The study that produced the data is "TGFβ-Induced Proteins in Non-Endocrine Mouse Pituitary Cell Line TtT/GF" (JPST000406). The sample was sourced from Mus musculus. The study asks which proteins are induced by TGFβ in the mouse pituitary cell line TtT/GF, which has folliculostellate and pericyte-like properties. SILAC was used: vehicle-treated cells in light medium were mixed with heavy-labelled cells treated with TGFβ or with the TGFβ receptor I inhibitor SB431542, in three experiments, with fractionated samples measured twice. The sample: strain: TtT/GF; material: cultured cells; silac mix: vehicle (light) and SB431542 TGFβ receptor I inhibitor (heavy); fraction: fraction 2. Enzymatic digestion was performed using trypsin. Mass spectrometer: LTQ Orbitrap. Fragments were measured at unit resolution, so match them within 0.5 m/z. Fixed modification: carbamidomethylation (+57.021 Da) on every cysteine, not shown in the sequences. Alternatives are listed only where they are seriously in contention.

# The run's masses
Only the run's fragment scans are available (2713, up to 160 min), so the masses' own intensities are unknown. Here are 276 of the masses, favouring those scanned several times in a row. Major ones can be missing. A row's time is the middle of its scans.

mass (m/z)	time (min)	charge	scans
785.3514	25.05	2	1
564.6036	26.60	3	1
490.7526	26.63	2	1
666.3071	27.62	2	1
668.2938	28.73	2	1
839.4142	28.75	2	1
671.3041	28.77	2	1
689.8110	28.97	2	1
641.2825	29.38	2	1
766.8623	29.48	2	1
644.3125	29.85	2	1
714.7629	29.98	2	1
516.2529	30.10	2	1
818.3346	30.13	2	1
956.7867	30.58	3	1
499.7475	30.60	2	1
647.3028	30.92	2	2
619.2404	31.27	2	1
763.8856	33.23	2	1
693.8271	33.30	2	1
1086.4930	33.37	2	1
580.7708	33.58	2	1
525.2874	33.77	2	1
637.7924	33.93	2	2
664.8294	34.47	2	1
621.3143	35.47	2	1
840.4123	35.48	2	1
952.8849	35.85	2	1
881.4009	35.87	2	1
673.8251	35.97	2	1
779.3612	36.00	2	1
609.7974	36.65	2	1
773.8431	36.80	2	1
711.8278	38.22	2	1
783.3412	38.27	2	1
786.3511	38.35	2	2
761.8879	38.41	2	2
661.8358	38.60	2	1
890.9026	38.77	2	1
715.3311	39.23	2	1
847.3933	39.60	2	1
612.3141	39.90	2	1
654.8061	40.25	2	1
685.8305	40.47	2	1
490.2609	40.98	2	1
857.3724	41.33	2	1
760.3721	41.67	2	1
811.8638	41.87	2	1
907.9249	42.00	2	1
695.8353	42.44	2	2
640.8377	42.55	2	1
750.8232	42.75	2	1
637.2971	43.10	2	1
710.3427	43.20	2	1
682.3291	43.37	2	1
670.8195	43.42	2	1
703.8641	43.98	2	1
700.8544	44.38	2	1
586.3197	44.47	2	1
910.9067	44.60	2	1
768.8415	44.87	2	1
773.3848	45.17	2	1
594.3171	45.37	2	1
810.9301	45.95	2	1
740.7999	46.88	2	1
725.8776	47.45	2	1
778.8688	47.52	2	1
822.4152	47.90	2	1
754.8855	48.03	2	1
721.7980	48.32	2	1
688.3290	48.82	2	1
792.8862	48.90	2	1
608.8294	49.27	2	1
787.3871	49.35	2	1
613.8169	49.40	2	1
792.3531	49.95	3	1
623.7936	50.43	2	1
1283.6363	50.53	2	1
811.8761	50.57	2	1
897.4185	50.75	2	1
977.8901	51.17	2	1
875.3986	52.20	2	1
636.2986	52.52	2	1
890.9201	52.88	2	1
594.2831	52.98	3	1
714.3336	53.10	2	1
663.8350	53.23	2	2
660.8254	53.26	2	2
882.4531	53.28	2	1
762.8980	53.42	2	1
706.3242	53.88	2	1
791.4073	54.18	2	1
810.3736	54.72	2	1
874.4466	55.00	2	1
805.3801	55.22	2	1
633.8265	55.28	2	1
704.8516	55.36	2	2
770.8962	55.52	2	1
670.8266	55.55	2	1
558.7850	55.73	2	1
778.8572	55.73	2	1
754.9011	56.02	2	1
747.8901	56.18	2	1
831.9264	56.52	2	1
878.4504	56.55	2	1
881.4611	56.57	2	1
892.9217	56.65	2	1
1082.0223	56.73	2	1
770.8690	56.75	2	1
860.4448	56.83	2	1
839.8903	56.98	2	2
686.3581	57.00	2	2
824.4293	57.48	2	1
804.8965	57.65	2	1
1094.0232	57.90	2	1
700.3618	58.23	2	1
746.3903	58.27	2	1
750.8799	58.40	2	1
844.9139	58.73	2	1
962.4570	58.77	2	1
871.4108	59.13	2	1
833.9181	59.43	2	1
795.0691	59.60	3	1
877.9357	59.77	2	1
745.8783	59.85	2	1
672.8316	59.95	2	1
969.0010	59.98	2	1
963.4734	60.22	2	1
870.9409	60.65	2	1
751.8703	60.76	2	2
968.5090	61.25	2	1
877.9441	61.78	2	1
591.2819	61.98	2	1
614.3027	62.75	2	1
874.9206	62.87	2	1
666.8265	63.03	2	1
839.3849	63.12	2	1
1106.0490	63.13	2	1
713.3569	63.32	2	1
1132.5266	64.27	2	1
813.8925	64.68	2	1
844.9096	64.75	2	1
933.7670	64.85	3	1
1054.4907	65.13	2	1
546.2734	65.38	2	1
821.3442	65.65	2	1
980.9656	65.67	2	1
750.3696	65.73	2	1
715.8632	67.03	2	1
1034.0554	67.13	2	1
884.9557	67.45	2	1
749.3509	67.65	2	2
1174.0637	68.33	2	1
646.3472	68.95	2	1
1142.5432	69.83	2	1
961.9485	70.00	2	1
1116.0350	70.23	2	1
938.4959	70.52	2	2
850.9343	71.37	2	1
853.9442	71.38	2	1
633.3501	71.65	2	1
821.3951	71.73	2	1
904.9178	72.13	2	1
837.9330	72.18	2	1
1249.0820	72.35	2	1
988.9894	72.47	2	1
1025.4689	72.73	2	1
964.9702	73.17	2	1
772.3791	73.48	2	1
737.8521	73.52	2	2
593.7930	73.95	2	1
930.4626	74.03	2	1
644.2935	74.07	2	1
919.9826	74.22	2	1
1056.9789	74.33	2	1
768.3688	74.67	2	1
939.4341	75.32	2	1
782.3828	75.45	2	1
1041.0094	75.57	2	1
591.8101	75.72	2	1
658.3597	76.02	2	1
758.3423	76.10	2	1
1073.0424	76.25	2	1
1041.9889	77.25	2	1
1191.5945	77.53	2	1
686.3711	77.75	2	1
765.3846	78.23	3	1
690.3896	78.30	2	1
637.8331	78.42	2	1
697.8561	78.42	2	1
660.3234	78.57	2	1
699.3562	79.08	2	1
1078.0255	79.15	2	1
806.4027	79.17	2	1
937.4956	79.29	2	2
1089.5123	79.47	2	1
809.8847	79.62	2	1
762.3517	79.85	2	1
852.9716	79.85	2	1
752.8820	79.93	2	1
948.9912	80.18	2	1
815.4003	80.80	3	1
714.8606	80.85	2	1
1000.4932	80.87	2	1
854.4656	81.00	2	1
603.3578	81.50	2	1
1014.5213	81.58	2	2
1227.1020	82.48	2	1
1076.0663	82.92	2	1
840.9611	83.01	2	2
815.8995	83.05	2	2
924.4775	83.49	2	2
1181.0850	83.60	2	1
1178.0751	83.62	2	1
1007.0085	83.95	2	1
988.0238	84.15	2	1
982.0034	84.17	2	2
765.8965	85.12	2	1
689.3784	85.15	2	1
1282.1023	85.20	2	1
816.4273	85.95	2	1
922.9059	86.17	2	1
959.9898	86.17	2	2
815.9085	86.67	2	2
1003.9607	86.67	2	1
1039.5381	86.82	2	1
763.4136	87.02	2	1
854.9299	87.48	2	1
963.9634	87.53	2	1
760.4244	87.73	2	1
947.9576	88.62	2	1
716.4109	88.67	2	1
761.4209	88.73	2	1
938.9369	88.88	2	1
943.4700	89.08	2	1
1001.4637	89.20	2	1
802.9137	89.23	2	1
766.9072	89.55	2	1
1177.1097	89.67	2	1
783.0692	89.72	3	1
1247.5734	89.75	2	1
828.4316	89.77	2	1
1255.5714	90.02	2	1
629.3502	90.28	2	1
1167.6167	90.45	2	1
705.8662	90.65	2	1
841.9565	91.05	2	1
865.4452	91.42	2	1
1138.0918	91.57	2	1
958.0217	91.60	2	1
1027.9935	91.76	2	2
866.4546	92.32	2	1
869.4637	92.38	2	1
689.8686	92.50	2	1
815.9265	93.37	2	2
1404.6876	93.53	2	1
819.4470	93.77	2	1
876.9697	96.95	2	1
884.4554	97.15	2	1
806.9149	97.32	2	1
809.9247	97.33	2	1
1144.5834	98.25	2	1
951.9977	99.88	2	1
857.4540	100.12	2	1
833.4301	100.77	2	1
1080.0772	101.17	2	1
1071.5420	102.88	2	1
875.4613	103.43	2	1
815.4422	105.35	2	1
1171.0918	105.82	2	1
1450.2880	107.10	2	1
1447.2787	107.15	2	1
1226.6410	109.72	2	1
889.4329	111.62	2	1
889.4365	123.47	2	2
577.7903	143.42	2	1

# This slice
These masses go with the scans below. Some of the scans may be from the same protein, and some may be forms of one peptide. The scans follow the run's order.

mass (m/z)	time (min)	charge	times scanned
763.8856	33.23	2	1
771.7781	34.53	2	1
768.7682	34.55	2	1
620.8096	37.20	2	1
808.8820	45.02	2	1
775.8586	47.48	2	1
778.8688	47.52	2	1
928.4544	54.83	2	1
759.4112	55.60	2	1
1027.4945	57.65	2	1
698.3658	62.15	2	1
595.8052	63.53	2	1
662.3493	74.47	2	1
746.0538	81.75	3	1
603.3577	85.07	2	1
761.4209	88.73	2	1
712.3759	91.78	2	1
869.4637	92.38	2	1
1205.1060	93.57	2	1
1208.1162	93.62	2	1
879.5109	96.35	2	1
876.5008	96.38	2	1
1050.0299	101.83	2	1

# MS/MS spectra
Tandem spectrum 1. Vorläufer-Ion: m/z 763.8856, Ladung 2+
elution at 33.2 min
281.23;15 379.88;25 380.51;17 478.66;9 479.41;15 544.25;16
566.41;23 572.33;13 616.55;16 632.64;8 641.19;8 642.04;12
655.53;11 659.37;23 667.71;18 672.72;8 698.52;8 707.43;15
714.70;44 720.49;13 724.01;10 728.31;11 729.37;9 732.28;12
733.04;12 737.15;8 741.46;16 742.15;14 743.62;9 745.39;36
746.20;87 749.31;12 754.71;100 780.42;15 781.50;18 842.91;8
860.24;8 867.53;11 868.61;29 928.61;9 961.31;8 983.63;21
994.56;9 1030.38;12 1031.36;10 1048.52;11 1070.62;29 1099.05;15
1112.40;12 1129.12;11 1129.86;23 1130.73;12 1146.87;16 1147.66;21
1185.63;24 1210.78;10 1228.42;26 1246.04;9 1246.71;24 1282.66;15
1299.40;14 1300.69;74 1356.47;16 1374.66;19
Top candidate: ILDDSDSNTSVVQK[Label:13C(6)], probability 0.99
Source protein: E3 SUMO-protein ligase RanBP2 (Ranbp2, Q9ERU9)
Fragment annotation:
| m/z | ion |
|---|---|
| 281.23 | y2 |
| 380.51 | y3 |
| 479.41 | y4 |
| 566.41 | y5 |
| 667.71 | y6 |
| 781.50 | y7 |
| 868.61 | y8 |
| 983.63 | y9 |
| 1070.62 | y10 |
| 1185.63 | y11 |
| 1300.69 | y12 |
| 707.43 | y13++ |
| 544.25 | b5 |
| 659.37 | b6 |
| 746.20 | b7 |
| 860.24 | b8 |
| 961.31 | b9 |
| 1048.52 | b10 |
| 1147.66 | b11 |
| 1246.71 | b12 |
| 1374.66 | b13 |
| 1282.66 | y12-H2O |
| 698.52 | y13-H2O++ |
| 728.31 | b7-H2O |
| 1030.38 | b10-H2O |
| 754.71 | precursor-H2O++ |
| 1031.36 | b10-H2O iso1 |

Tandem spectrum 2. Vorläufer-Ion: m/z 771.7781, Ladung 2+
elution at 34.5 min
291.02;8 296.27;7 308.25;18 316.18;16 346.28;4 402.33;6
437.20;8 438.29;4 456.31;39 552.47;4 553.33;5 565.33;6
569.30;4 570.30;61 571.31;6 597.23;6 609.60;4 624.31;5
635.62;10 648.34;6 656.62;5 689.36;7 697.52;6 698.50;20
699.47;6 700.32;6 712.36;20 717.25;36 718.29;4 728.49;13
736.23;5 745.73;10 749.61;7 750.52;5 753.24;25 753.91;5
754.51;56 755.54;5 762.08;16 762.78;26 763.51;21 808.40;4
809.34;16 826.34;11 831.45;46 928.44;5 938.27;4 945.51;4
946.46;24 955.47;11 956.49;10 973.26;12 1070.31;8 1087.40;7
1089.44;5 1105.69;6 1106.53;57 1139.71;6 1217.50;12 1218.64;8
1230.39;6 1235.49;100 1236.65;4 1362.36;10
Top candidate: FCECDNFNCDR[Label:13C(6)], probability 0.99
Source protein: Integrin beta-1 (Itgb1, P09055)
Fragment annotation:
| m/z | ion |
|---|---|
| 296.27 | y2 |
| 456.31 | y3 |
| 570.30 | y4 |
| 717.25 | y5 |
| 831.45 | y6 |
| 946.46 | y7 |
| 1106.53 | y8 |
| 1235.49 | y9 |
| 698.50 | y10++ |
| 308.25 | b2 |
| 437.20 | b3 |
| 597.23 | b4 |
| 712.36 | b5 |
| 826.34 | b6 |
| 973.26 | b7 |
| 1087.40 | b8 |
| 1362.36 | b10 |
| 553.33 | y4-NH3 |
| 928.44 | y7-H2O |
| 1089.44 | y8-NH3 |
| 1217.50 | y9-H2O |
| 808.40 | b6-H2O |
| 809.34 | b6-NH3 |
| 955.47 | b7-H2O |
| 1230.39 | b9-NH3 |
| 569.30 | a4 |
| 762.78 | precursor-H2O++ |
| 571.31 | y4 iso1 |
| 718.29 | y5 iso1 |
| 1218.64 | y9-H2O iso1 |
| 1236.65 | y9 iso1 |

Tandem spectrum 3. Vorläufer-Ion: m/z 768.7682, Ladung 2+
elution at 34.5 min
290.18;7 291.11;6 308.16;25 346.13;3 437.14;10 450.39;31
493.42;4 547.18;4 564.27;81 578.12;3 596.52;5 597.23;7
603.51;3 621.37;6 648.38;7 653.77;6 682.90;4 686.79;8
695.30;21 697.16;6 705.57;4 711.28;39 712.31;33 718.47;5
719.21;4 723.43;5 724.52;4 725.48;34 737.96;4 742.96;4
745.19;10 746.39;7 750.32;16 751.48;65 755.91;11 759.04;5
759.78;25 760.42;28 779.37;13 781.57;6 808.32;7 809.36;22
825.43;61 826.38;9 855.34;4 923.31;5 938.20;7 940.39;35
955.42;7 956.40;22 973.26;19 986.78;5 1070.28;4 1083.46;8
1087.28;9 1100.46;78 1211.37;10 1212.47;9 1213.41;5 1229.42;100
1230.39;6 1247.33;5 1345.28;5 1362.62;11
Relative to scan 2, this peptide measures about 6.02 Da lighter. Recurring here: scan 2's b2, b3, b4, b7, b8 and b10. Moved by the same mass: scan 2's y3 to 450.39, y4 to 564.27, y5 to 711.28, y6 to 825.43, y7 to 940.39.
Top candidate: FCECDNFNCDR, probability 0.99
Source protein: Integrin beta-1 (Itgb1, P09055)
Fragment annotation:
| m/z | ion |
|---|---|
| 450.39 | y3 |
| 564.27 | y4 |
| 711.28 | y5 |
| 825.43 | y6 |
| 940.39 | y7 |
| 1100.46 | y8 |
| 1229.42 | y9 |
| 695.30 | y10++ |
| 308.16 | b2 |
| 437.14 | b3 |
| 597.23 | b4 |
| 973.26 | b7 |
| 1087.28 | b8 |
| 1247.33 | b9 |
| 1362.62 | b10 |
| 547.18 | y4-NH3 |
| 923.31 | y7-NH3 |
| 1083.46 | y8-NH3 |
| 1211.37 | y9-H2O |
| 809.36 | b6-NH3 |
| 955.42 | b7-H2O |
| 956.40 | b7-NH3 |
| 1070.28 | b8-NH3 |
| 759.78 | precursor-H2O++ |
| 1212.47 | y9-H2O iso1 |

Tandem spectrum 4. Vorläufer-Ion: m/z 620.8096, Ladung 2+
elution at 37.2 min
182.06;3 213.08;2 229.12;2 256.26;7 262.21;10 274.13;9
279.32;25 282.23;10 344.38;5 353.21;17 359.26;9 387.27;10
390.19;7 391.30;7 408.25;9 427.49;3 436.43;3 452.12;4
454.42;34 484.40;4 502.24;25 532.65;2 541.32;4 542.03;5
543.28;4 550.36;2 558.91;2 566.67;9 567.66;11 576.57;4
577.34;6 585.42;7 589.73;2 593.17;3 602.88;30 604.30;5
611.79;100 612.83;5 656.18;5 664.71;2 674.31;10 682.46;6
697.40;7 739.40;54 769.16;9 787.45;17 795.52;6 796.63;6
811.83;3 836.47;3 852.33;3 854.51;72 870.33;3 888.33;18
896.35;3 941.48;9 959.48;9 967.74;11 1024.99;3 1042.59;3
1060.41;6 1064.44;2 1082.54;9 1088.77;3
Top candidate: ASDLDGDLTATR[Label:13C(6)], probability 0.99
Source protein: Reticulocalbin-1 (Rcn1, Q05186)
Fragment annotation:
| m/z | ion |
|---|---|
| 282.23 | y2 |
| 353.21 | y3 |
| 454.42 | y4 |
| 682.46 | y6 |
| 739.40 | y7 |
| 854.51 | y8 |
| 967.74 | y9 |
| 1082.54 | y10 |
| 585.42 | y11++ |
| 274.13 | b3 |
| 387.27 | b4 |
| 502.24 | b5 |
| 674.31 | b7 |
| 787.45 | b8 |
| 888.33 | b9 |
| 959.48 | b10 |
| 1060.41 | b11 |
| 550.36 | y5-NH3 |
| 836.47 | y8-H2O |
| 256.26 | b3-H2O |
| 541.32 | b6-H2O |
| 870.33 | b9-H2O |
| 941.48 | b10-H2O |
| 1042.59 | b11-H2O |
| 359.26 | a4 |
| 611.79 | precursor-H2O++ |

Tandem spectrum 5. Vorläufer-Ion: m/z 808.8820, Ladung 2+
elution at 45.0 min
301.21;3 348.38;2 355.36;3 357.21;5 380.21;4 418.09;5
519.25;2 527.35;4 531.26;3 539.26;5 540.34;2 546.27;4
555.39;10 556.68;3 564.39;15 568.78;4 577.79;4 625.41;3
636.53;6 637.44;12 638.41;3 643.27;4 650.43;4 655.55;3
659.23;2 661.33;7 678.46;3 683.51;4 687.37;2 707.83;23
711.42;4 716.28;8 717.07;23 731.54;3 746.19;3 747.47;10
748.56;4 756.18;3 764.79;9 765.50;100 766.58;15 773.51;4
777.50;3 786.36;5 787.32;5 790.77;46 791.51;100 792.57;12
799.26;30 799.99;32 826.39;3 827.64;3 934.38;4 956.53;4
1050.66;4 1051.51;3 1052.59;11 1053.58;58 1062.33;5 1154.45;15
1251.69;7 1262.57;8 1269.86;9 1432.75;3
Top candidate: AIYDTPCIQAESDK[Label:13C(6)], probability 0.99
Source protein: 26S proteasome non-ATPase regulatory subunit 12 (Psmd12, Q9D8W5)
Fragment annotation:
| m/z | ion |
|---|---|
| 355.36 | y3 |
| 555.39 | y5 |
| 683.51 | y6 |
| 956.53 | y8 |
| 1053.58 | y9 |
| 527.35 | y9++ |
| 1154.45 | y10 |
| 1269.86 | y11 |
| 1432.75 | y12 |
| 717.07 | y12++ |
| 773.51 | y13++ |
| 348.38 | b3 |
| 564.39 | b5 |
| 661.33 | b6 |
| 934.38 | b8 |
| 1262.57 | b11 |
| 1251.69 | y11-H2O |
| 707.83 | y12-H2O++ |
| 546.27 | b5-H2O |
| 643.27 | b6-H2O |
| 799.99 | precursor-H2O++ |

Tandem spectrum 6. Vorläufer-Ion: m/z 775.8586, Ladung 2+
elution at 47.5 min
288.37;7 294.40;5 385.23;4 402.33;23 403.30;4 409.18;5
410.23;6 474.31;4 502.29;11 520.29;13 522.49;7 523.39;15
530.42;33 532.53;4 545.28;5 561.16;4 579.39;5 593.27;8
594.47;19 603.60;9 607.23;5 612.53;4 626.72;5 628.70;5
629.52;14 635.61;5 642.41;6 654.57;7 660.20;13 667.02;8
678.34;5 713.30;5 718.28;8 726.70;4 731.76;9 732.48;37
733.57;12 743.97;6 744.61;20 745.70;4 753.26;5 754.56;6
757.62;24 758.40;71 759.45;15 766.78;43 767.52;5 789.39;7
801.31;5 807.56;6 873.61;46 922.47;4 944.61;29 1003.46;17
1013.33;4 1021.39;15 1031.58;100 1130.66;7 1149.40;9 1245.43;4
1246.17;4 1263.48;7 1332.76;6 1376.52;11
Top candidate: SMSDVSAEDVQNLR, probability 0.99
Source protein: LIM domain only 7 (Lmo7, A0AAQ4VMW3)
Fragment annotation:
| m/z | ion |
|---|---|
| 288.37 | y2 |
| 402.33 | y3 |
| 530.42 | y4 |
| 629.52 | y5 |
| 744.61 | y6 |
| 873.61 | y7 |
| 944.61 | y8 |
| 1031.58 | y9 |
| 1130.66 | y10 |
| 1332.76 | y12 |
| 667.02 | y12++ |
| 732.48 | y13++ |
| 520.29 | b5 |
| 607.23 | b6 |
| 678.34 | b7 |
| 807.56 | b8 |
| 922.47 | b9 |
| 1021.39 | b10 |
| 1149.40 | b11 |
| 1263.48 | b12 |
| 1376.52 | b13 |
| 385.23 | y3-NH3 |
| 612.53 | y5-NH3 |
| 502.29 | b5-H2O |
| 660.20 | b7-H2O |
| 789.39 | b8-H2O |
| 1003.46 | b10-H2O |
| 579.39 | a6 |
| 766.78 | precursor-H2O++ |
| 745.70 | y6 iso1 |

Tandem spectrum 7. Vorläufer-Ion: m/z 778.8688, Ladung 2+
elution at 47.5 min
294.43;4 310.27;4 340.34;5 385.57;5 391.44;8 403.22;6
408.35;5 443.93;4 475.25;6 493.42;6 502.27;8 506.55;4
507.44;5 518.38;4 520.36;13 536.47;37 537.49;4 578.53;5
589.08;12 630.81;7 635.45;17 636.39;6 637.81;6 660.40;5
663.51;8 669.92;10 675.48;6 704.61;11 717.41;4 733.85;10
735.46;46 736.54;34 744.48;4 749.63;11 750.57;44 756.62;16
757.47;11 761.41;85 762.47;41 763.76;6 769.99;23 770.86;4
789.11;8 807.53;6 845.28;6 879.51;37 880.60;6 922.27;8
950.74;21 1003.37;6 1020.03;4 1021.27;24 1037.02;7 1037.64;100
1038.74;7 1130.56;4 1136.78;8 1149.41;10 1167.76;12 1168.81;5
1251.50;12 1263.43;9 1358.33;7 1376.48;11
Against scan 6, this peptide measures about 6.02 Da heavier. Shared peaks include scan 6's b5, b8, b9, b10, b11, b12 and b13. Moved by the same mass: that scan's y2 to 294.43, y3 to 408.35, y4 to 536.47, y5 to 635.45, y6 to 750.57.
Top candidate: SMSDVSAEDVQNLR[Label:13C(6)], probability 0.99
Source protein: LIM domain only 7 (Lmo7, A0AAQ4VMW3)
Fragment annotation:
| m/z | ion |
|---|---|
| 294.43 | y2 |
| 408.35 | y3 |
| 536.47 | y4 |
| 635.45 | y5 |
| 750.57 | y6 |
| 879.51 | y7 |
| 950.74 | y8 |
| 1037.64 | y9 |
| 1136.78 | y10 |
| 1251.50 | y11 |
| 669.92 | y12++ |
| 735.46 | y13++ |
| 520.36 | b5 |
| 807.53 | b8 |
| 922.27 | b9 |
| 1021.27 | b10 |
| 1149.41 | b11 |
| 1263.43 | b12 |
| 1376.48 | b13 |
| 518.38 | y4-H2O |
| 403.22 | b4-H2O |
| 502.27 | b5-H2O |
| 589.08 | b6-H2O |
| 660.40 | b7-H2O |
| 1003.37 | b10-H2O |
| 769.99 | precursor-H2O++ |
| 537.49 | y4 iso1 |
| 636.39 | y5 iso1 |
| 880.60 | y7 iso1 |
| 1038.74 | y9 iso1 |

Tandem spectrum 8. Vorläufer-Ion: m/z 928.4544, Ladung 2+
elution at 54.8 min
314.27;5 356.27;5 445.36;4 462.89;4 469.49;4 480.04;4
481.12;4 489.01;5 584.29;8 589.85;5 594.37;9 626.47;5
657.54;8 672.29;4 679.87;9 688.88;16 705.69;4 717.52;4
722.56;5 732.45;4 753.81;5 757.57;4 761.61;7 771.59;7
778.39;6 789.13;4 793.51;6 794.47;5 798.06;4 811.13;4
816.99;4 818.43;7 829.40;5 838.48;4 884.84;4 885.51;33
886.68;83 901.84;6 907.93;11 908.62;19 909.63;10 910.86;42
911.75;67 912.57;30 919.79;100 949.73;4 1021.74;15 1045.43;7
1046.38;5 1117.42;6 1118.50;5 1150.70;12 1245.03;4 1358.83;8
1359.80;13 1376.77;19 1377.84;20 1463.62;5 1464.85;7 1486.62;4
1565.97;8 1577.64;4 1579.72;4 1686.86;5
Top candidate: no reliable match

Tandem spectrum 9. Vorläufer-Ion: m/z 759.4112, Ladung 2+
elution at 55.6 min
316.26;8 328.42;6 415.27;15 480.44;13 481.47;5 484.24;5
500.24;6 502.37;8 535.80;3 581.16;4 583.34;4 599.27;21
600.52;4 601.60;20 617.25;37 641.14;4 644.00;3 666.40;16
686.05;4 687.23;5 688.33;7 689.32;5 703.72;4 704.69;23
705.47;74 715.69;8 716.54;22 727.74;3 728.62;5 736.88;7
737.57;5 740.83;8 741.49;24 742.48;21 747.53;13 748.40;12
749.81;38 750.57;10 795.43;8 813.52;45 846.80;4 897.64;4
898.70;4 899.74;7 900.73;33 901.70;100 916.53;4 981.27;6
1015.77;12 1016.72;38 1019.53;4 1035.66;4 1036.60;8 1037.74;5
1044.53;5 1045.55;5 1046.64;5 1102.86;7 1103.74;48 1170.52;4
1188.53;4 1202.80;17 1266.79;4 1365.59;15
Top candidate: SVEVSDPVPAGDLVK[Label:13C(6)], probability 0.99
Source protein: Protein-glutamine gamma-glutamyltransferase 2 (Tgm2, P21981)
Fragment annotation:
| m/z | ion |
|---|---|
| 480.44 | y4 |
| 705.47 | y7 |
| 901.70 | y9 |
| 1016.72 | y10 |
| 1103.74 | y11 |
| 1202.80 | y12 |
| 666.40 | y13++ |
| 316.26 | b3 |
| 415.27 | b4 |
| 502.37 | b5 |
| 617.25 | b6 |
| 813.52 | b8 |
| 1266.79 | b13 |
| 599.27 | b6-H2O |
| 795.43 | b8-H2O |
| 481.47 | y4 iso1 |

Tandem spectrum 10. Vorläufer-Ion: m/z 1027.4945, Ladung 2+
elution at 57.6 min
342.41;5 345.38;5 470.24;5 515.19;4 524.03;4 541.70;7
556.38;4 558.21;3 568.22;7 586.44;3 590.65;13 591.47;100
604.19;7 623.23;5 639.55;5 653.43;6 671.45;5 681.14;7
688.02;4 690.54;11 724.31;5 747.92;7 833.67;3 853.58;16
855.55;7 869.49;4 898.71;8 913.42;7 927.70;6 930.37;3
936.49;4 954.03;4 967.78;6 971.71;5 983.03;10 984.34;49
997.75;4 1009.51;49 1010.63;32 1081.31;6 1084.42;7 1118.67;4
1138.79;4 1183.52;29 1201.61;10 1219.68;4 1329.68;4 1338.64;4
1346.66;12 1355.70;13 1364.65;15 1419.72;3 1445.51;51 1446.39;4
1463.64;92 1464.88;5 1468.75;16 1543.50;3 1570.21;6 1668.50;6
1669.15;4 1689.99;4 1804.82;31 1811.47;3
Top candidate: EQGATVLCGGEVYVPEDPK[Label:13C(6)], probability 0.99
Source protein: 4-trimethylaminobutyraldehyde dehydrogenase (Aldh9a1, Q9JLJ2)
Fragment annotation:
| m/z | ion |
|---|---|
| 591.47 | y5 |
| 690.54 | y6 |
| 853.58 | y7 |
| 1355.70 | y12 |
| 1468.75 | y13 |
| 586.44 | b6 |
| 1201.61 | b12 |
| 1364.65 | b13 |
| 1463.64 | b14 |
| 1804.82 | b17 |
| 1338.64 | y12-NH3 |
| 954.03 | y18-H2O++ |
| 470.24 | b5-NH3 |
| 568.22 | b6-H2O |
| 1183.52 | b12-H2O |
| 1346.66 | b13-H2O |
| 671.45 | a7 |

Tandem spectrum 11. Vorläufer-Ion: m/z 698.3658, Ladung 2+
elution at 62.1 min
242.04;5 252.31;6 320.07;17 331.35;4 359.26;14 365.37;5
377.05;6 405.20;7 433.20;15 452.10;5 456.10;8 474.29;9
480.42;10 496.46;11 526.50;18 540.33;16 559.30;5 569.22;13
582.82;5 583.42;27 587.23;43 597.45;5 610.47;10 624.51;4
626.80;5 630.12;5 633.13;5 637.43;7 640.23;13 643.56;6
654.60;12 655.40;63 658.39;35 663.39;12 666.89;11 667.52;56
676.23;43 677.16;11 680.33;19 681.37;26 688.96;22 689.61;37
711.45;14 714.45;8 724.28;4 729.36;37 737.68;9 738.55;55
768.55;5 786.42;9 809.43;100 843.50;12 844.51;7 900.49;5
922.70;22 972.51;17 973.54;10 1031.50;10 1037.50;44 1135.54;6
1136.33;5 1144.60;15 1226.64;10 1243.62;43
Top candidate: DSGVDIAAGNMLVK[Label:13C(6)], probability 0.99
Source protein: Trifunctional purine biosynthetic protein adenosine-3 (Gart, Q64737)
Fragment annotation:
| m/z | ion |
|---|---|
| 252.31 | y2 |
| 365.37 | y3 |
| 496.46 | y4 |
| 610.47 | y5 |
| 667.52 | y6 |
| 738.55 | y7 |
| 809.43 | y8 |
| 922.70 | y9 |
| 1037.50 | y10 |
| 597.45 | y12++ |
| 359.26 | b4 |
| 474.29 | b5 |
| 587.23 | b6 |
| 658.39 | b7 |
| 729.36 | b8 |
| 786.42 | b9 |
| 900.49 | b10 |
| 1031.50 | b11 |
| 1144.60 | b12 |
| 1243.62 | b13 |
| 242.04 | b3-H2O |
| 456.10 | b5-H2O |
| 640.23 | b7-H2O |
| 711.45 | b8-H2O |
| 768.55 | b9-H2O |
| 1226.64 | b13-NH3 |
| 331.35 | a4 |
| 559.30 | a6 |
| 569.22 | b6-H2O or y11++ |
| 689.61 | precursor-H2O++ |

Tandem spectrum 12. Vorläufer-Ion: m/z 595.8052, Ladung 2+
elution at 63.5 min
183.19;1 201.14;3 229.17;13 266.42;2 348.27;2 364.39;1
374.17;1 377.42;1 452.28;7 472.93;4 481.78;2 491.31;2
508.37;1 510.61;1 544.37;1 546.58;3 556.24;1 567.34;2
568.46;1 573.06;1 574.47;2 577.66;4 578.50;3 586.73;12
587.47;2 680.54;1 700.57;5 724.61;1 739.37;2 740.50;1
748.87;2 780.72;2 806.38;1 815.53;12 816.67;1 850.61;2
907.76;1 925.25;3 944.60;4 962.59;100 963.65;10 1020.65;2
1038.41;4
Top candidate: VEFDTFGELK[Label:13C(6)], probability 0.99
Source protein: Fumarate hydratase, mitochondrial (Fh, P97807)
Fragment annotation:
| m/z | ion |
|---|---|
| 266.42 | y2 |
| 452.28 | y4 |
| 700.57 | y6 |
| 815.53 | y7 |
| 962.59 | y8 |
| 546.58 | y9++ |
| 229.17 | b2 |
| 491.31 | b4 |
| 739.37 | b6 |
| 1038.41 | b9 |
| 944.60 | y8-H2O |
| 472.93 | y8-H2O++ |
| 201.14 | a2 |
| 586.73 | precursor-H2O++ |
| 740.50 | b6 iso1 |
| 816.67 | y7 iso1 |
| 963.65 | y8 iso1 |

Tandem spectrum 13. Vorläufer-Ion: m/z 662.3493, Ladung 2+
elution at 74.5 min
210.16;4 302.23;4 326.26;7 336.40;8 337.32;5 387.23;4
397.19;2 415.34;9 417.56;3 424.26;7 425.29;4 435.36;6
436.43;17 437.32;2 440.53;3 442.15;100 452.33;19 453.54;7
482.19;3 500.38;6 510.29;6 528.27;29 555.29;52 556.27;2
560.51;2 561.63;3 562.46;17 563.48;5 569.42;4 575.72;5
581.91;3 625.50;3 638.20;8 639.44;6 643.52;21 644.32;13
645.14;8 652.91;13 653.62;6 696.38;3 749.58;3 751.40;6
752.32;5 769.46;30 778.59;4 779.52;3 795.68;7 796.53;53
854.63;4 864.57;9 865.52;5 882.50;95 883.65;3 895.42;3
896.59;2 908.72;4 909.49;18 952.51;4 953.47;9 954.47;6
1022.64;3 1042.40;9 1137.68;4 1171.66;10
Top candidate: GEDLIQILCEK[Label:13C(6)], probability 0.99
Source protein: Hematopoietic progenitor cell antigen CD34 (Cd34, Q64314)
Fragment annotation:
| m/z | ion |
|---|---|
| 442.15 | y3 |
| 555.29 | y4 |
| 796.53 | y6 |
| 909.49 | y7 |
| 1022.64 | y8 |
| 1137.68 | y9 |
| 569.42 | y9++ |
| 302.23 | b3 |
| 415.34 | b4 |
| 528.27 | b5 |
| 769.46 | b7 |
| 882.50 | b8 |
| 1042.40 | b9 |
| 1171.66 | b10 |
| 424.26 | y3-H2O |
| 397.19 | b4-H2O |
| 510.29 | b5-H2O |
| 638.20 | b6-H2O |
| 751.40 | b7-H2O |
| 864.57 | b8-H2O |
| 387.23 | a4 |
| 556.27 | y4 iso1 |
| 883.65 | b8 iso1 |

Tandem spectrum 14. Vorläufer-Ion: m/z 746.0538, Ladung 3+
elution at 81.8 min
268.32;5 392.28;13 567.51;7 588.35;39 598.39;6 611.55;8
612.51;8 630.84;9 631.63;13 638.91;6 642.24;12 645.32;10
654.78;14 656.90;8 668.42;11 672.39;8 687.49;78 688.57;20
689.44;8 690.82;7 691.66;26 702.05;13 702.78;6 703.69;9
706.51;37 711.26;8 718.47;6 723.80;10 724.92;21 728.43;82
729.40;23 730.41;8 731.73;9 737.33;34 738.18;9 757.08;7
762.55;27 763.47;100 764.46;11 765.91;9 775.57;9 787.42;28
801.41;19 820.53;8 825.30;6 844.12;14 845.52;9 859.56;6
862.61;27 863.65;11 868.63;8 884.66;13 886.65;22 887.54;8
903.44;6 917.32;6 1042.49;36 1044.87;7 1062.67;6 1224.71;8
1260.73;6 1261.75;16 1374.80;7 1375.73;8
Top candidate: GGCEAIVDTGTSLLVGPVEEVK[Label:13C(6)], probability 0.90
Source protein: Cathepsin D (Ctsd, P18242)
Fragment annotation:
| m/z | ion |
|---|---|
| 706.51 | y6 |
| 763.47 | y7 |
| 862.61 | y8 |
| 638.91 | y12++ |
| 775.57 | y15++ |
| 825.30 | y16++ |
| 917.32 | y18++ |
| 588.35 | b6 |
| 687.49 | b7 |
| 903.44 | b9 |
| 1261.75 | b13 |
| 631.63 | b13++ |
| 1374.80 | b14 |
| 737.33 | b15++ |
| 765.91 | b16++ |
| 1042.49 | b21++ |
| 845.52 | y8-NH3 |
| 728.43 | b15-H2O++ |
| 757.08 | b16-H2O++ |
| 688.57 | b7 iso1 |
| 764.46 | y7 iso1 |
| 863.65 | y8 iso1 |

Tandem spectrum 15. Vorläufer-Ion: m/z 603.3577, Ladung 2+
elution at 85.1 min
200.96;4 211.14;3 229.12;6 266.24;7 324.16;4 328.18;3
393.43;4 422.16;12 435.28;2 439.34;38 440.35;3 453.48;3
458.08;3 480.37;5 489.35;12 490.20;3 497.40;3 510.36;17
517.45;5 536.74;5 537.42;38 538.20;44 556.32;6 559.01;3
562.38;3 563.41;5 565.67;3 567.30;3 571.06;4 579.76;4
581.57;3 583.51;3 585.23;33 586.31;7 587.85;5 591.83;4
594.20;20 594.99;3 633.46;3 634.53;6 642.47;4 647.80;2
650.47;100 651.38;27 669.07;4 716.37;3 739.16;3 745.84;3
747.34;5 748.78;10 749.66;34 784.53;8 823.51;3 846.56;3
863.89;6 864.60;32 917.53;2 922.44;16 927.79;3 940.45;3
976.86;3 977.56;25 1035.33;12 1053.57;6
Top candidate: EVLDVLDGVLK[Label:13C(6)], probability 0.99
Source protein: Small ribosomal subunit protein mS27 (Mrps27, Q8BK72)
Fragment annotation:
| m/z | ion |
|---|---|
| 266.24 | y2 |
| 422.16 | y4 |
| 537.42 | y5 |
| 650.47 | y6 |
| 749.66 | y7 |
| 864.60 | y8 |
| 977.56 | y9 |
| 489.35 | y9++ |
| 229.12 | b2 |
| 556.32 | b5 |
| 784.53 | b7 |
| 940.45 | b9 |
| 1053.57 | b10 |
| 633.46 | y6-NH3 |
| 846.56 | y8-H2O |
| 211.14 | b2-H2O |
| 324.16 | b3-H2O |
| 439.34 | b4-H2O |
| 823.51 | b8-H2O |
| 922.44 | b9-H2O |
| 594.20 | precursor-H2O++ |
| 440.35 | b4-H2O iso1 |

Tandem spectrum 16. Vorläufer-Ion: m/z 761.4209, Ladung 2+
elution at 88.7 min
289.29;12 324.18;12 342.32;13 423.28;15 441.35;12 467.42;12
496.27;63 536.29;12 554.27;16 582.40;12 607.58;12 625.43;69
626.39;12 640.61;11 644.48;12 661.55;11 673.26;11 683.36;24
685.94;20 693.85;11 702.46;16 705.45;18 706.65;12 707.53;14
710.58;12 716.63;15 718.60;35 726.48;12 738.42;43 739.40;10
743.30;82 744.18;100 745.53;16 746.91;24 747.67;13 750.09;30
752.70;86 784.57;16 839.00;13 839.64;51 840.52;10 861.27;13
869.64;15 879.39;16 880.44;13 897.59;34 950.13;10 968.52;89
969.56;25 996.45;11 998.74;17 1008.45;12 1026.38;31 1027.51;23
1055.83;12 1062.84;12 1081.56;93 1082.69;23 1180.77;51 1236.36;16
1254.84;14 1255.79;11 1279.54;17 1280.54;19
Top candidate: EIVVLETLEDIDK[Label:13C(6)], probability 0.99
Source protein: Reticulocalbin-1 (Rcn1, Q05186)
Fragment annotation:
| m/z | ion |
|---|---|
| 496.27 | y4 |
| 625.43 | y5 |
| 738.42 | y6 |
| 839.64 | y7 |
| 968.52 | y8 |
| 1081.56 | y9 |
| 1180.77 | y10 |
| 1279.54 | y11 |
| 640.61 | y11++ |
| 342.32 | b3 |
| 441.35 | b4 |
| 554.27 | b5 |
| 683.36 | b6 |
| 784.57 | b7 |
| 897.59 | b8 |
| 1026.38 | b9 |
| 1254.84 | b11 |
| 324.18 | b3-H2O |
| 423.28 | b4-H2O |
| 536.29 | b5-H2O |
| 879.39 | b8-H2O |
| 1008.45 | b9-H2O |
| 752.70 | precursor-H2O++ |
| 626.39 | y5 iso1 |
| 739.40 | y6 iso1 |
| 840.52 | y7 iso1 |
| 969.56 | y8 iso1 |
| 1027.51 | b9 iso1 |
| 1082.69 | y9 iso1 |
| 1255.79 | b11 iso1 |

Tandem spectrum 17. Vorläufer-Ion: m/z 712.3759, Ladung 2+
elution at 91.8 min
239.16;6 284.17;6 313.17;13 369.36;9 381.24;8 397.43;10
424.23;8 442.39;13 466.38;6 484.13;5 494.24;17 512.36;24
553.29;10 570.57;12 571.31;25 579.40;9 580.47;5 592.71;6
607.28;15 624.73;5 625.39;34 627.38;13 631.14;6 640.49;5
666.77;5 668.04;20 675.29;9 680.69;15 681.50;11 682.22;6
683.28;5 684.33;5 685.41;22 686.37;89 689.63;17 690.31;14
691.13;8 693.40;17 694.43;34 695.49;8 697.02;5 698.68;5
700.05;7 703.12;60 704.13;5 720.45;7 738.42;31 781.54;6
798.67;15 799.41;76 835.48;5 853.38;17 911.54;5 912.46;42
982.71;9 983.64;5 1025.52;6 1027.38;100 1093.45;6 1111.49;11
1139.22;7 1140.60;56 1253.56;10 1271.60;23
Top candidate: LGILDLLDEECK[Label:13C(6)], probability 0.99
Source protein: Unconventional myosin-Va (Myo5a, Q99104) (or a close relative)
Fragment annotation:
| m/z | ion |
|---|---|
| 313.17 | y2 |
| 442.39 | y3 |
| 571.31 | y4 |
| 686.37 | y5 |
| 799.41 | y6 |
| 912.46 | y7 |
| 1027.38 | y8 |
| 1140.60 | y9 |
| 1253.56 | y10 |
| 627.38 | y10++ |
| 284.17 | b3 |
| 397.43 | b4 |
| 512.36 | b5 |
| 625.39 | b6 |
| 738.42 | b7 |
| 853.38 | b8 |
| 982.71 | b9 |
| 1111.49 | b10 |
| 1271.60 | b11 |
| 424.23 | y3-H2O |
| 553.29 | y4-H2O |
| 494.24 | b5-H2O |
| 720.45 | b7-H2O |
| 835.48 | b8-H2O |
| 369.36 | a4 |
| 703.12 | precursor-H2O++ |
| 983.64 | b9 iso1 |

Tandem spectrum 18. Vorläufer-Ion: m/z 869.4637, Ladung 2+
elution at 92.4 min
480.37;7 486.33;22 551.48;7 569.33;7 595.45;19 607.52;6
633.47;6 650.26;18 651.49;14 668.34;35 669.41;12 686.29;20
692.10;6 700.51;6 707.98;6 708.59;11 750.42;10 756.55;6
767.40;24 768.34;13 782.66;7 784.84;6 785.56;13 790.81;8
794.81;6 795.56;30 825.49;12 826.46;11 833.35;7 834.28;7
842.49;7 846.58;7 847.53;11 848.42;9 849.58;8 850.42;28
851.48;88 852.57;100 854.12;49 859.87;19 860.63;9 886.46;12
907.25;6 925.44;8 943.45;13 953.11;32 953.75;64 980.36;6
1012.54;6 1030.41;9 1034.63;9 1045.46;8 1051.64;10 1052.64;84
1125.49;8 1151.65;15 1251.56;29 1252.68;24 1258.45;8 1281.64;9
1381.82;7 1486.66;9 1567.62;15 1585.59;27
Top candidate: ENIETVVTGSLDDLVK[Label:13C(6)], probability 0.99
Source protein: Superkiller complex protein 8 (Skic8, Q9ERF3)
Fragment annotation:
| m/z | ion |
|---|---|
| 480.37 | y4 |
| 595.45 | y5 |
| 708.59 | y6 |
| 795.56 | y7 |
| 852.57 | y8 |
| 953.75 | y9 |
| 1052.64 | y10 |
| 1151.65 | y11 |
| 1381.82 | y13 |
| 486.33 | b4 |
| 686.29 | b6 |
| 785.56 | b7 |
| 886.46 | b8 |
| 943.45 | b9 |
| 1030.41 | b10 |
| 1486.66 | b14 |
| 1585.59 | b15 |
| 1034.63 | y10-H2O |
| 569.33 | b5-H2O |
| 668.34 | b6-H2O |
| 767.40 | b7-H2O |
| 925.44 | b9-H2O |
| 1012.54 | b10-H2O |
| 1125.49 | b11-H2O |

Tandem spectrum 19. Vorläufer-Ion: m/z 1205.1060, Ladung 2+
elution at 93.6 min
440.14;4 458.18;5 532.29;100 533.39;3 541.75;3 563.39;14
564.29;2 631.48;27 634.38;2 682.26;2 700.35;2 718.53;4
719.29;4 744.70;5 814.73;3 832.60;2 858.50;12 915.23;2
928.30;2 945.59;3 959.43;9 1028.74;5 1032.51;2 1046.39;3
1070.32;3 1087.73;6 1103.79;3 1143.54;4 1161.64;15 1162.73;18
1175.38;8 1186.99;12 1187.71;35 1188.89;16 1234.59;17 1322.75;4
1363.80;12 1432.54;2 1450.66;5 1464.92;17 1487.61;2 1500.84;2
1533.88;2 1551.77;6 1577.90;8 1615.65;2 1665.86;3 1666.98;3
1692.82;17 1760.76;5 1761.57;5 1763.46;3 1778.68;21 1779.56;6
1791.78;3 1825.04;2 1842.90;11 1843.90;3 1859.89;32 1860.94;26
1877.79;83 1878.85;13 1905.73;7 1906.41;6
Top candidate: FDGALNVDLTEFQTNLVPYPR, probability 0.99
Source protein: Tubulin alpha-1A chain (Tuba1a, P68369) (or a close relative)
Fragment annotation:
| m/z | ion |
|---|---|
| 532.29 | y4 |
| 631.48 | y5 |
| 858.50 | y7 |
| 959.43 | y8 |
| 1087.73 | y9 |
| 1234.59 | y10 |
| 1363.80 | y11 |
| 682.26 | y11++ |
| 1464.92 | y12 |
| 1577.90 | y13 |
| 1692.82 | y14 |
| 1791.78 | y15 |
| 832.60 | b8 |
| 945.59 | b9 |
| 1046.39 | b10 |
| 1175.38 | b11 |
| 1322.75 | b12 |
| 1450.66 | b13 |
| 1551.77 | b14 |
| 1665.86 | b15 |
| 1778.68 | b16 |
| 1877.79 | b17 |
| 700.35 | b7-NH3 |
| 928.30 | b9-NH3 |
| 1432.54 | b13-H2O |
| 1533.88 | b14-H2O |
| 1760.76 | b16-H2O |
| 1859.89 | b17-H2O |
| 533.39 | y4 iso1 |
| 1666.98 | b15 iso1 |
| 1761.57 | b16-H2O iso1 |
| 1779.56 | b16 iso1 |
| 1878.85 | b17 iso1 |

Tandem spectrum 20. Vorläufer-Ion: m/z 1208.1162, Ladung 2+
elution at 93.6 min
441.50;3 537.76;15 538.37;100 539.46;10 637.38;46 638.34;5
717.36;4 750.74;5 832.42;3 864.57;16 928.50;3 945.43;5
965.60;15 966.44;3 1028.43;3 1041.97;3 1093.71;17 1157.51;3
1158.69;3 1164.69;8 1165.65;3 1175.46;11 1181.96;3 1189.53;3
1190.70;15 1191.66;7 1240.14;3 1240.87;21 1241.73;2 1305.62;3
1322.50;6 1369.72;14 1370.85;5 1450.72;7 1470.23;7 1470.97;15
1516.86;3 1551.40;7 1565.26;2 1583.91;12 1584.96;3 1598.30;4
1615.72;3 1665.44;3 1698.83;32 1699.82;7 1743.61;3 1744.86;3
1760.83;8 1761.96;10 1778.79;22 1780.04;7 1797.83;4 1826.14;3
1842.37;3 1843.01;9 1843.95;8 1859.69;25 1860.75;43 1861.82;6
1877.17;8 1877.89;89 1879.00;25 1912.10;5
Relative to scan 19, the neutral mass is about 6.02 Da heavier. Shared peaks include scan 19's b8, b9, b11, b12, b13, b16 and b17. Shifted by that mass: that scan's y4 to 538.37, y5 to 637.38, y7 to 864.57, y8 to 965.60, y9 to 1093.71.
Top candidate: FDGALNVDLTEFQTNLVPYPR[Label:13C(6)], probability 0.99
Source protein: Tubulin alpha-1A chain (Tuba1a, P68369) (or a close relative)
Fragment annotation:
| m/z | ion |
|---|---|
| 441.50 | y3 |
| 538.37 | y4 |
| 637.38 | y5 |
| 750.74 | y6 |
| 864.57 | y7 |
| 965.60 | y8 |
| 1093.71 | y9 |
| 1240.87 | y10 |
| 1369.72 | y11 |
| 1470.97 | y12 |
| 1583.91 | y13 |
| 1698.83 | y14 |
| 1797.83 | y15 |
| 1912.10 | y16 |
| 717.36 | b7 |
| 832.42 | b8 |
| 945.43 | b9 |
| 1175.46 | b11 |
| 1322.50 | b12 |
| 1450.72 | b13 |
| 1778.79 | b16 |
| 1877.89 | b17 |
| 1780.04 | y15-H2O |
| 928.50 | b9-NH3 |
| 1028.43 | b10-H2O |
| 1157.51 | b11-H2O |
| 1158.69 | b11-NH3 |
| 1305.62 | b12-NH3 |
| 1760.83 | b16-H2O |
| 1761.96 | b16-NH3 |
| 539.46 | y4 iso1 |
| 638.34 | y5 iso1 |
| 966.44 | y8 iso1 |
| 1241.73 | y10 iso1 |
| 1370.85 | y11 iso1 |
| 1584.96 | y13 iso1 |
| 1699.82 | y14 iso1 |
| 1879.00 | b17 iso1 |

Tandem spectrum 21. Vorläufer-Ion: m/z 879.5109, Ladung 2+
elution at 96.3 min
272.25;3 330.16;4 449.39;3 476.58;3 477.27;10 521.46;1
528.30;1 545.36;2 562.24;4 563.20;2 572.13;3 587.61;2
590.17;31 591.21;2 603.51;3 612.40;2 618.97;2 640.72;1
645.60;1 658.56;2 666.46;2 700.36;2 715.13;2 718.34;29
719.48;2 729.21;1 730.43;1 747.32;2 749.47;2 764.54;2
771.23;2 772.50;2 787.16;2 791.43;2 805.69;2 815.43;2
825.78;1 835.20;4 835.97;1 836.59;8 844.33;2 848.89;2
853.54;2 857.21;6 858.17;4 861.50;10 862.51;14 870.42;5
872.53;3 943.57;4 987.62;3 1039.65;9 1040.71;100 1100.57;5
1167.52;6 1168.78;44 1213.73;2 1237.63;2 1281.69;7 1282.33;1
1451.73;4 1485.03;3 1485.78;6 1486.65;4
Top candidate: DVDFIQPPVLLTLGPK[Label:13C(6)], probability 0.99
Source protein: Progranulin (Grn, P28798)
Fragment annotation:
| m/z | ion |
|---|---|
| 943.57 | y9 |
| 1040.71 | y10 |
| 1168.78 | y11 |
| 1281.69 | y12 |
| 715.13 | y13++ |
| 772.50 | y14++ |
| 330.16 | b3 |
| 477.27 | b4 |
| 590.17 | b5 |
| 718.34 | b6 |
| 815.43 | b7 |
| 1451.73 | b13 |
| 572.13 | b5-H2O |
| 700.36 | b6-H2O |
| 449.39 | a4 |
| 562.24 | a5 |
| 870.42 | precursor-H2O++ |
| 591.21 | b5 iso1 |
| 719.48 | b6 iso1 |

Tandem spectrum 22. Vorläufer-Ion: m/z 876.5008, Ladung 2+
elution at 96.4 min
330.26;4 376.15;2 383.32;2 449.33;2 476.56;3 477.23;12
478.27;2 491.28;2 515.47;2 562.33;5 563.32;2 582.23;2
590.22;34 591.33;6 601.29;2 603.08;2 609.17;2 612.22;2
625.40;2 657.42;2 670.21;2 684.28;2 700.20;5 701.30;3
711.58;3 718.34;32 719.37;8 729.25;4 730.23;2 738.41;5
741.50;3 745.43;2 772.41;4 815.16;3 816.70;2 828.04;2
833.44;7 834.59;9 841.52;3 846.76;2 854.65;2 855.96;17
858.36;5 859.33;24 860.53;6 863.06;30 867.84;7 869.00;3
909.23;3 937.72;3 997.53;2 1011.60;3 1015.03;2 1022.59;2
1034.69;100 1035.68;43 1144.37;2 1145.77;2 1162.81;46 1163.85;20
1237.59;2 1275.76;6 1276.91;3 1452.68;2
Against scan 21, the neutral mass is about 6.02 Da lighter. Recurring here: scan 21's b3, b4, b5 and b6. Shifted by that mass: scan 21's y9 to 937.72, y10 to 1034.69, y11 to 1162.81, y12 to 1275.76.
Top candidate: DVDFIQPPVLLTLGPK, probability 0.90
Source protein: Progranulin (Grn, P28798)
Fragment annotation:
| m/z | ion |
|---|---|
| 741.50 | y7 |
| 937.72 | y9 |
| 1034.69 | y10 |
| 1162.81 | y11 |
| 1275.76 | y12 |
| 330.26 | b3 |
| 477.23 | b4 |
| 590.22 | b5 |
| 718.34 | b6 |
| 1011.60 | b9 |
| 1237.59 | b11 |
| 1145.77 | y11-NH3 |
| 449.33 | a4 |
| 562.33 | a5 |
| 478.27 | b4 iso1 |
| 591.33 | b5 iso1 |
| 719.37 | b6 iso1 |
| 1035.68 | y10 iso1 |
| 1163.85 | y11 iso1 |
| 1276.91 | y12 iso1 |

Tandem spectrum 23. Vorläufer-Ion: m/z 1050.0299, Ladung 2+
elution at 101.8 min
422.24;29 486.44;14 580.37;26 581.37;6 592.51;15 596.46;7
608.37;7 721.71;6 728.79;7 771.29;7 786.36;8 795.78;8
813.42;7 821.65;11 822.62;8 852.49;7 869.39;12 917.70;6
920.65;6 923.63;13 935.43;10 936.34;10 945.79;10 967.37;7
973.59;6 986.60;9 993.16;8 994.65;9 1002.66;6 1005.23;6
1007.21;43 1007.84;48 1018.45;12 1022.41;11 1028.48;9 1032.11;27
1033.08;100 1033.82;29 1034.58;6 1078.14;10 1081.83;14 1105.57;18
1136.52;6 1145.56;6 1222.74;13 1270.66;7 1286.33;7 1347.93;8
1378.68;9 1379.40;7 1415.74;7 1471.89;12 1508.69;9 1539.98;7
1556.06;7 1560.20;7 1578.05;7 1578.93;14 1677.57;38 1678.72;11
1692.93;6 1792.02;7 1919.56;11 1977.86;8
Top candidate: DYQEIAGQLSCLEAVLQR[Label:13C(6)], probability 0.80
Source protein: Protein PML (Pml, Q60953), if the peptide is right
Fragment annotation:
| m/z | ion |
|---|---|
| 422.24 | y3 |
| 592.51 | y5 |
| 721.71 | y6 |
| 994.65 | y8 |
| 1081.83 | y9 |
| 1692.93 | y15 |
| 1018.45 | b9 |
| 1105.57 | b10 |
| 1378.68 | b12 |
| 1578.93 | b14 |
| 1677.57 | b15 |
| 1678.72 | b15 iso1 |

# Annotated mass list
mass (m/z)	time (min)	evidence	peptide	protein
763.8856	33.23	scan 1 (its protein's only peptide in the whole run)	ILDDSDSNTSVVQK[Label:13C(6)]	Ranbp2 (rests on one peptide)
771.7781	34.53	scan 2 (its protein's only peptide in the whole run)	FCECDNFNCDR[Label:13C(6)]	Itgb1 (rests on one peptide)
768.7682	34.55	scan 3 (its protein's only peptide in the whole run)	FCECDNFNCDR	Itgb1 (rests on one peptide)
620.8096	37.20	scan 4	ASDLDGDLTATR[Label:13C(6)]	Rcn1
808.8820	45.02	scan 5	AIYDTPCIQAESDK[Label:13C(6)]	Psmd12
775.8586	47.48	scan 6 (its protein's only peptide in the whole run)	SMSDVSAEDVQNLR	Lmo7 (rests on one peptide)
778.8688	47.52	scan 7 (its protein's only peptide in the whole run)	SMSDVSAEDVQNLR[Label:13C(6)]	Lmo7 (rests on one peptide)
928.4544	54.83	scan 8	unknown	-
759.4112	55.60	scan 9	SVEVSDPVPAGDLVK[Label:13C(6)]	Tgm2
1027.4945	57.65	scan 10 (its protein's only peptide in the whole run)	EQGATVLCGGEVYVPEDPK[Label:13C(6)]	Aldh9a1 (rests on one peptide)
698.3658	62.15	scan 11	DSGVDIAAGNMLVK[Label:13C(6)]	Gart
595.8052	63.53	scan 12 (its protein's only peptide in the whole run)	VEFDTFGELK[Label:13C(6)]	Fh (rests on one peptide)
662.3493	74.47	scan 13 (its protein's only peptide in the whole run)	GEDLIQILCEK[Label:13C(6)]	Cd34 (rests on one peptide)
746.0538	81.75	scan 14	GGCEAIVDTGTSLLVGPVEEVK[Label:13C(6)]	Ctsd
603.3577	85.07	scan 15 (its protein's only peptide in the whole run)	EVLDVLDGVLK[Label:13C(6)]	Mrps27 (rests on one peptide)
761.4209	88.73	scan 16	EIVVLETLEDIDK[Label:13C(6)]	Rcn1
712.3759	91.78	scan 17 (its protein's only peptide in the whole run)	LGILDLLDEECK[Label:13C(6)]	Myo5a (or a close relative) (rests on one peptide)
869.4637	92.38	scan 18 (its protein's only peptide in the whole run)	ENIETVVTGSLDDLVK[Label:13C(6)]	Skic8 (rests on one peptide)
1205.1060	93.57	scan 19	FDGALNVDLTEFQTNLVPYPR	Tuba1a (or a close relative)
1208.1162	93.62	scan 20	FDGALNVDLTEFQTNLVPYPR[Label:13C(6)]	Tuba1a (or a close relative)
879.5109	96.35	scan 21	DVDFIQPPVLLTLGPK[Label:13C(6)]	Grn
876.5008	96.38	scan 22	DVDFIQPPVLLTLGPK	Grn
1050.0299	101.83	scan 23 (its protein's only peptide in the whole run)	DYQEIAGQLSCLEAVLQR[Label:13C(6)] (uncertain)	Pml, if the peptide is right (rests on one peptide)

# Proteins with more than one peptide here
- Scans 4 and 16: 2 peptides of Reticulocalbin-1 (Rcn1, Q05186). These scans cover residues 171-182 and 199-211 of its 325 residues.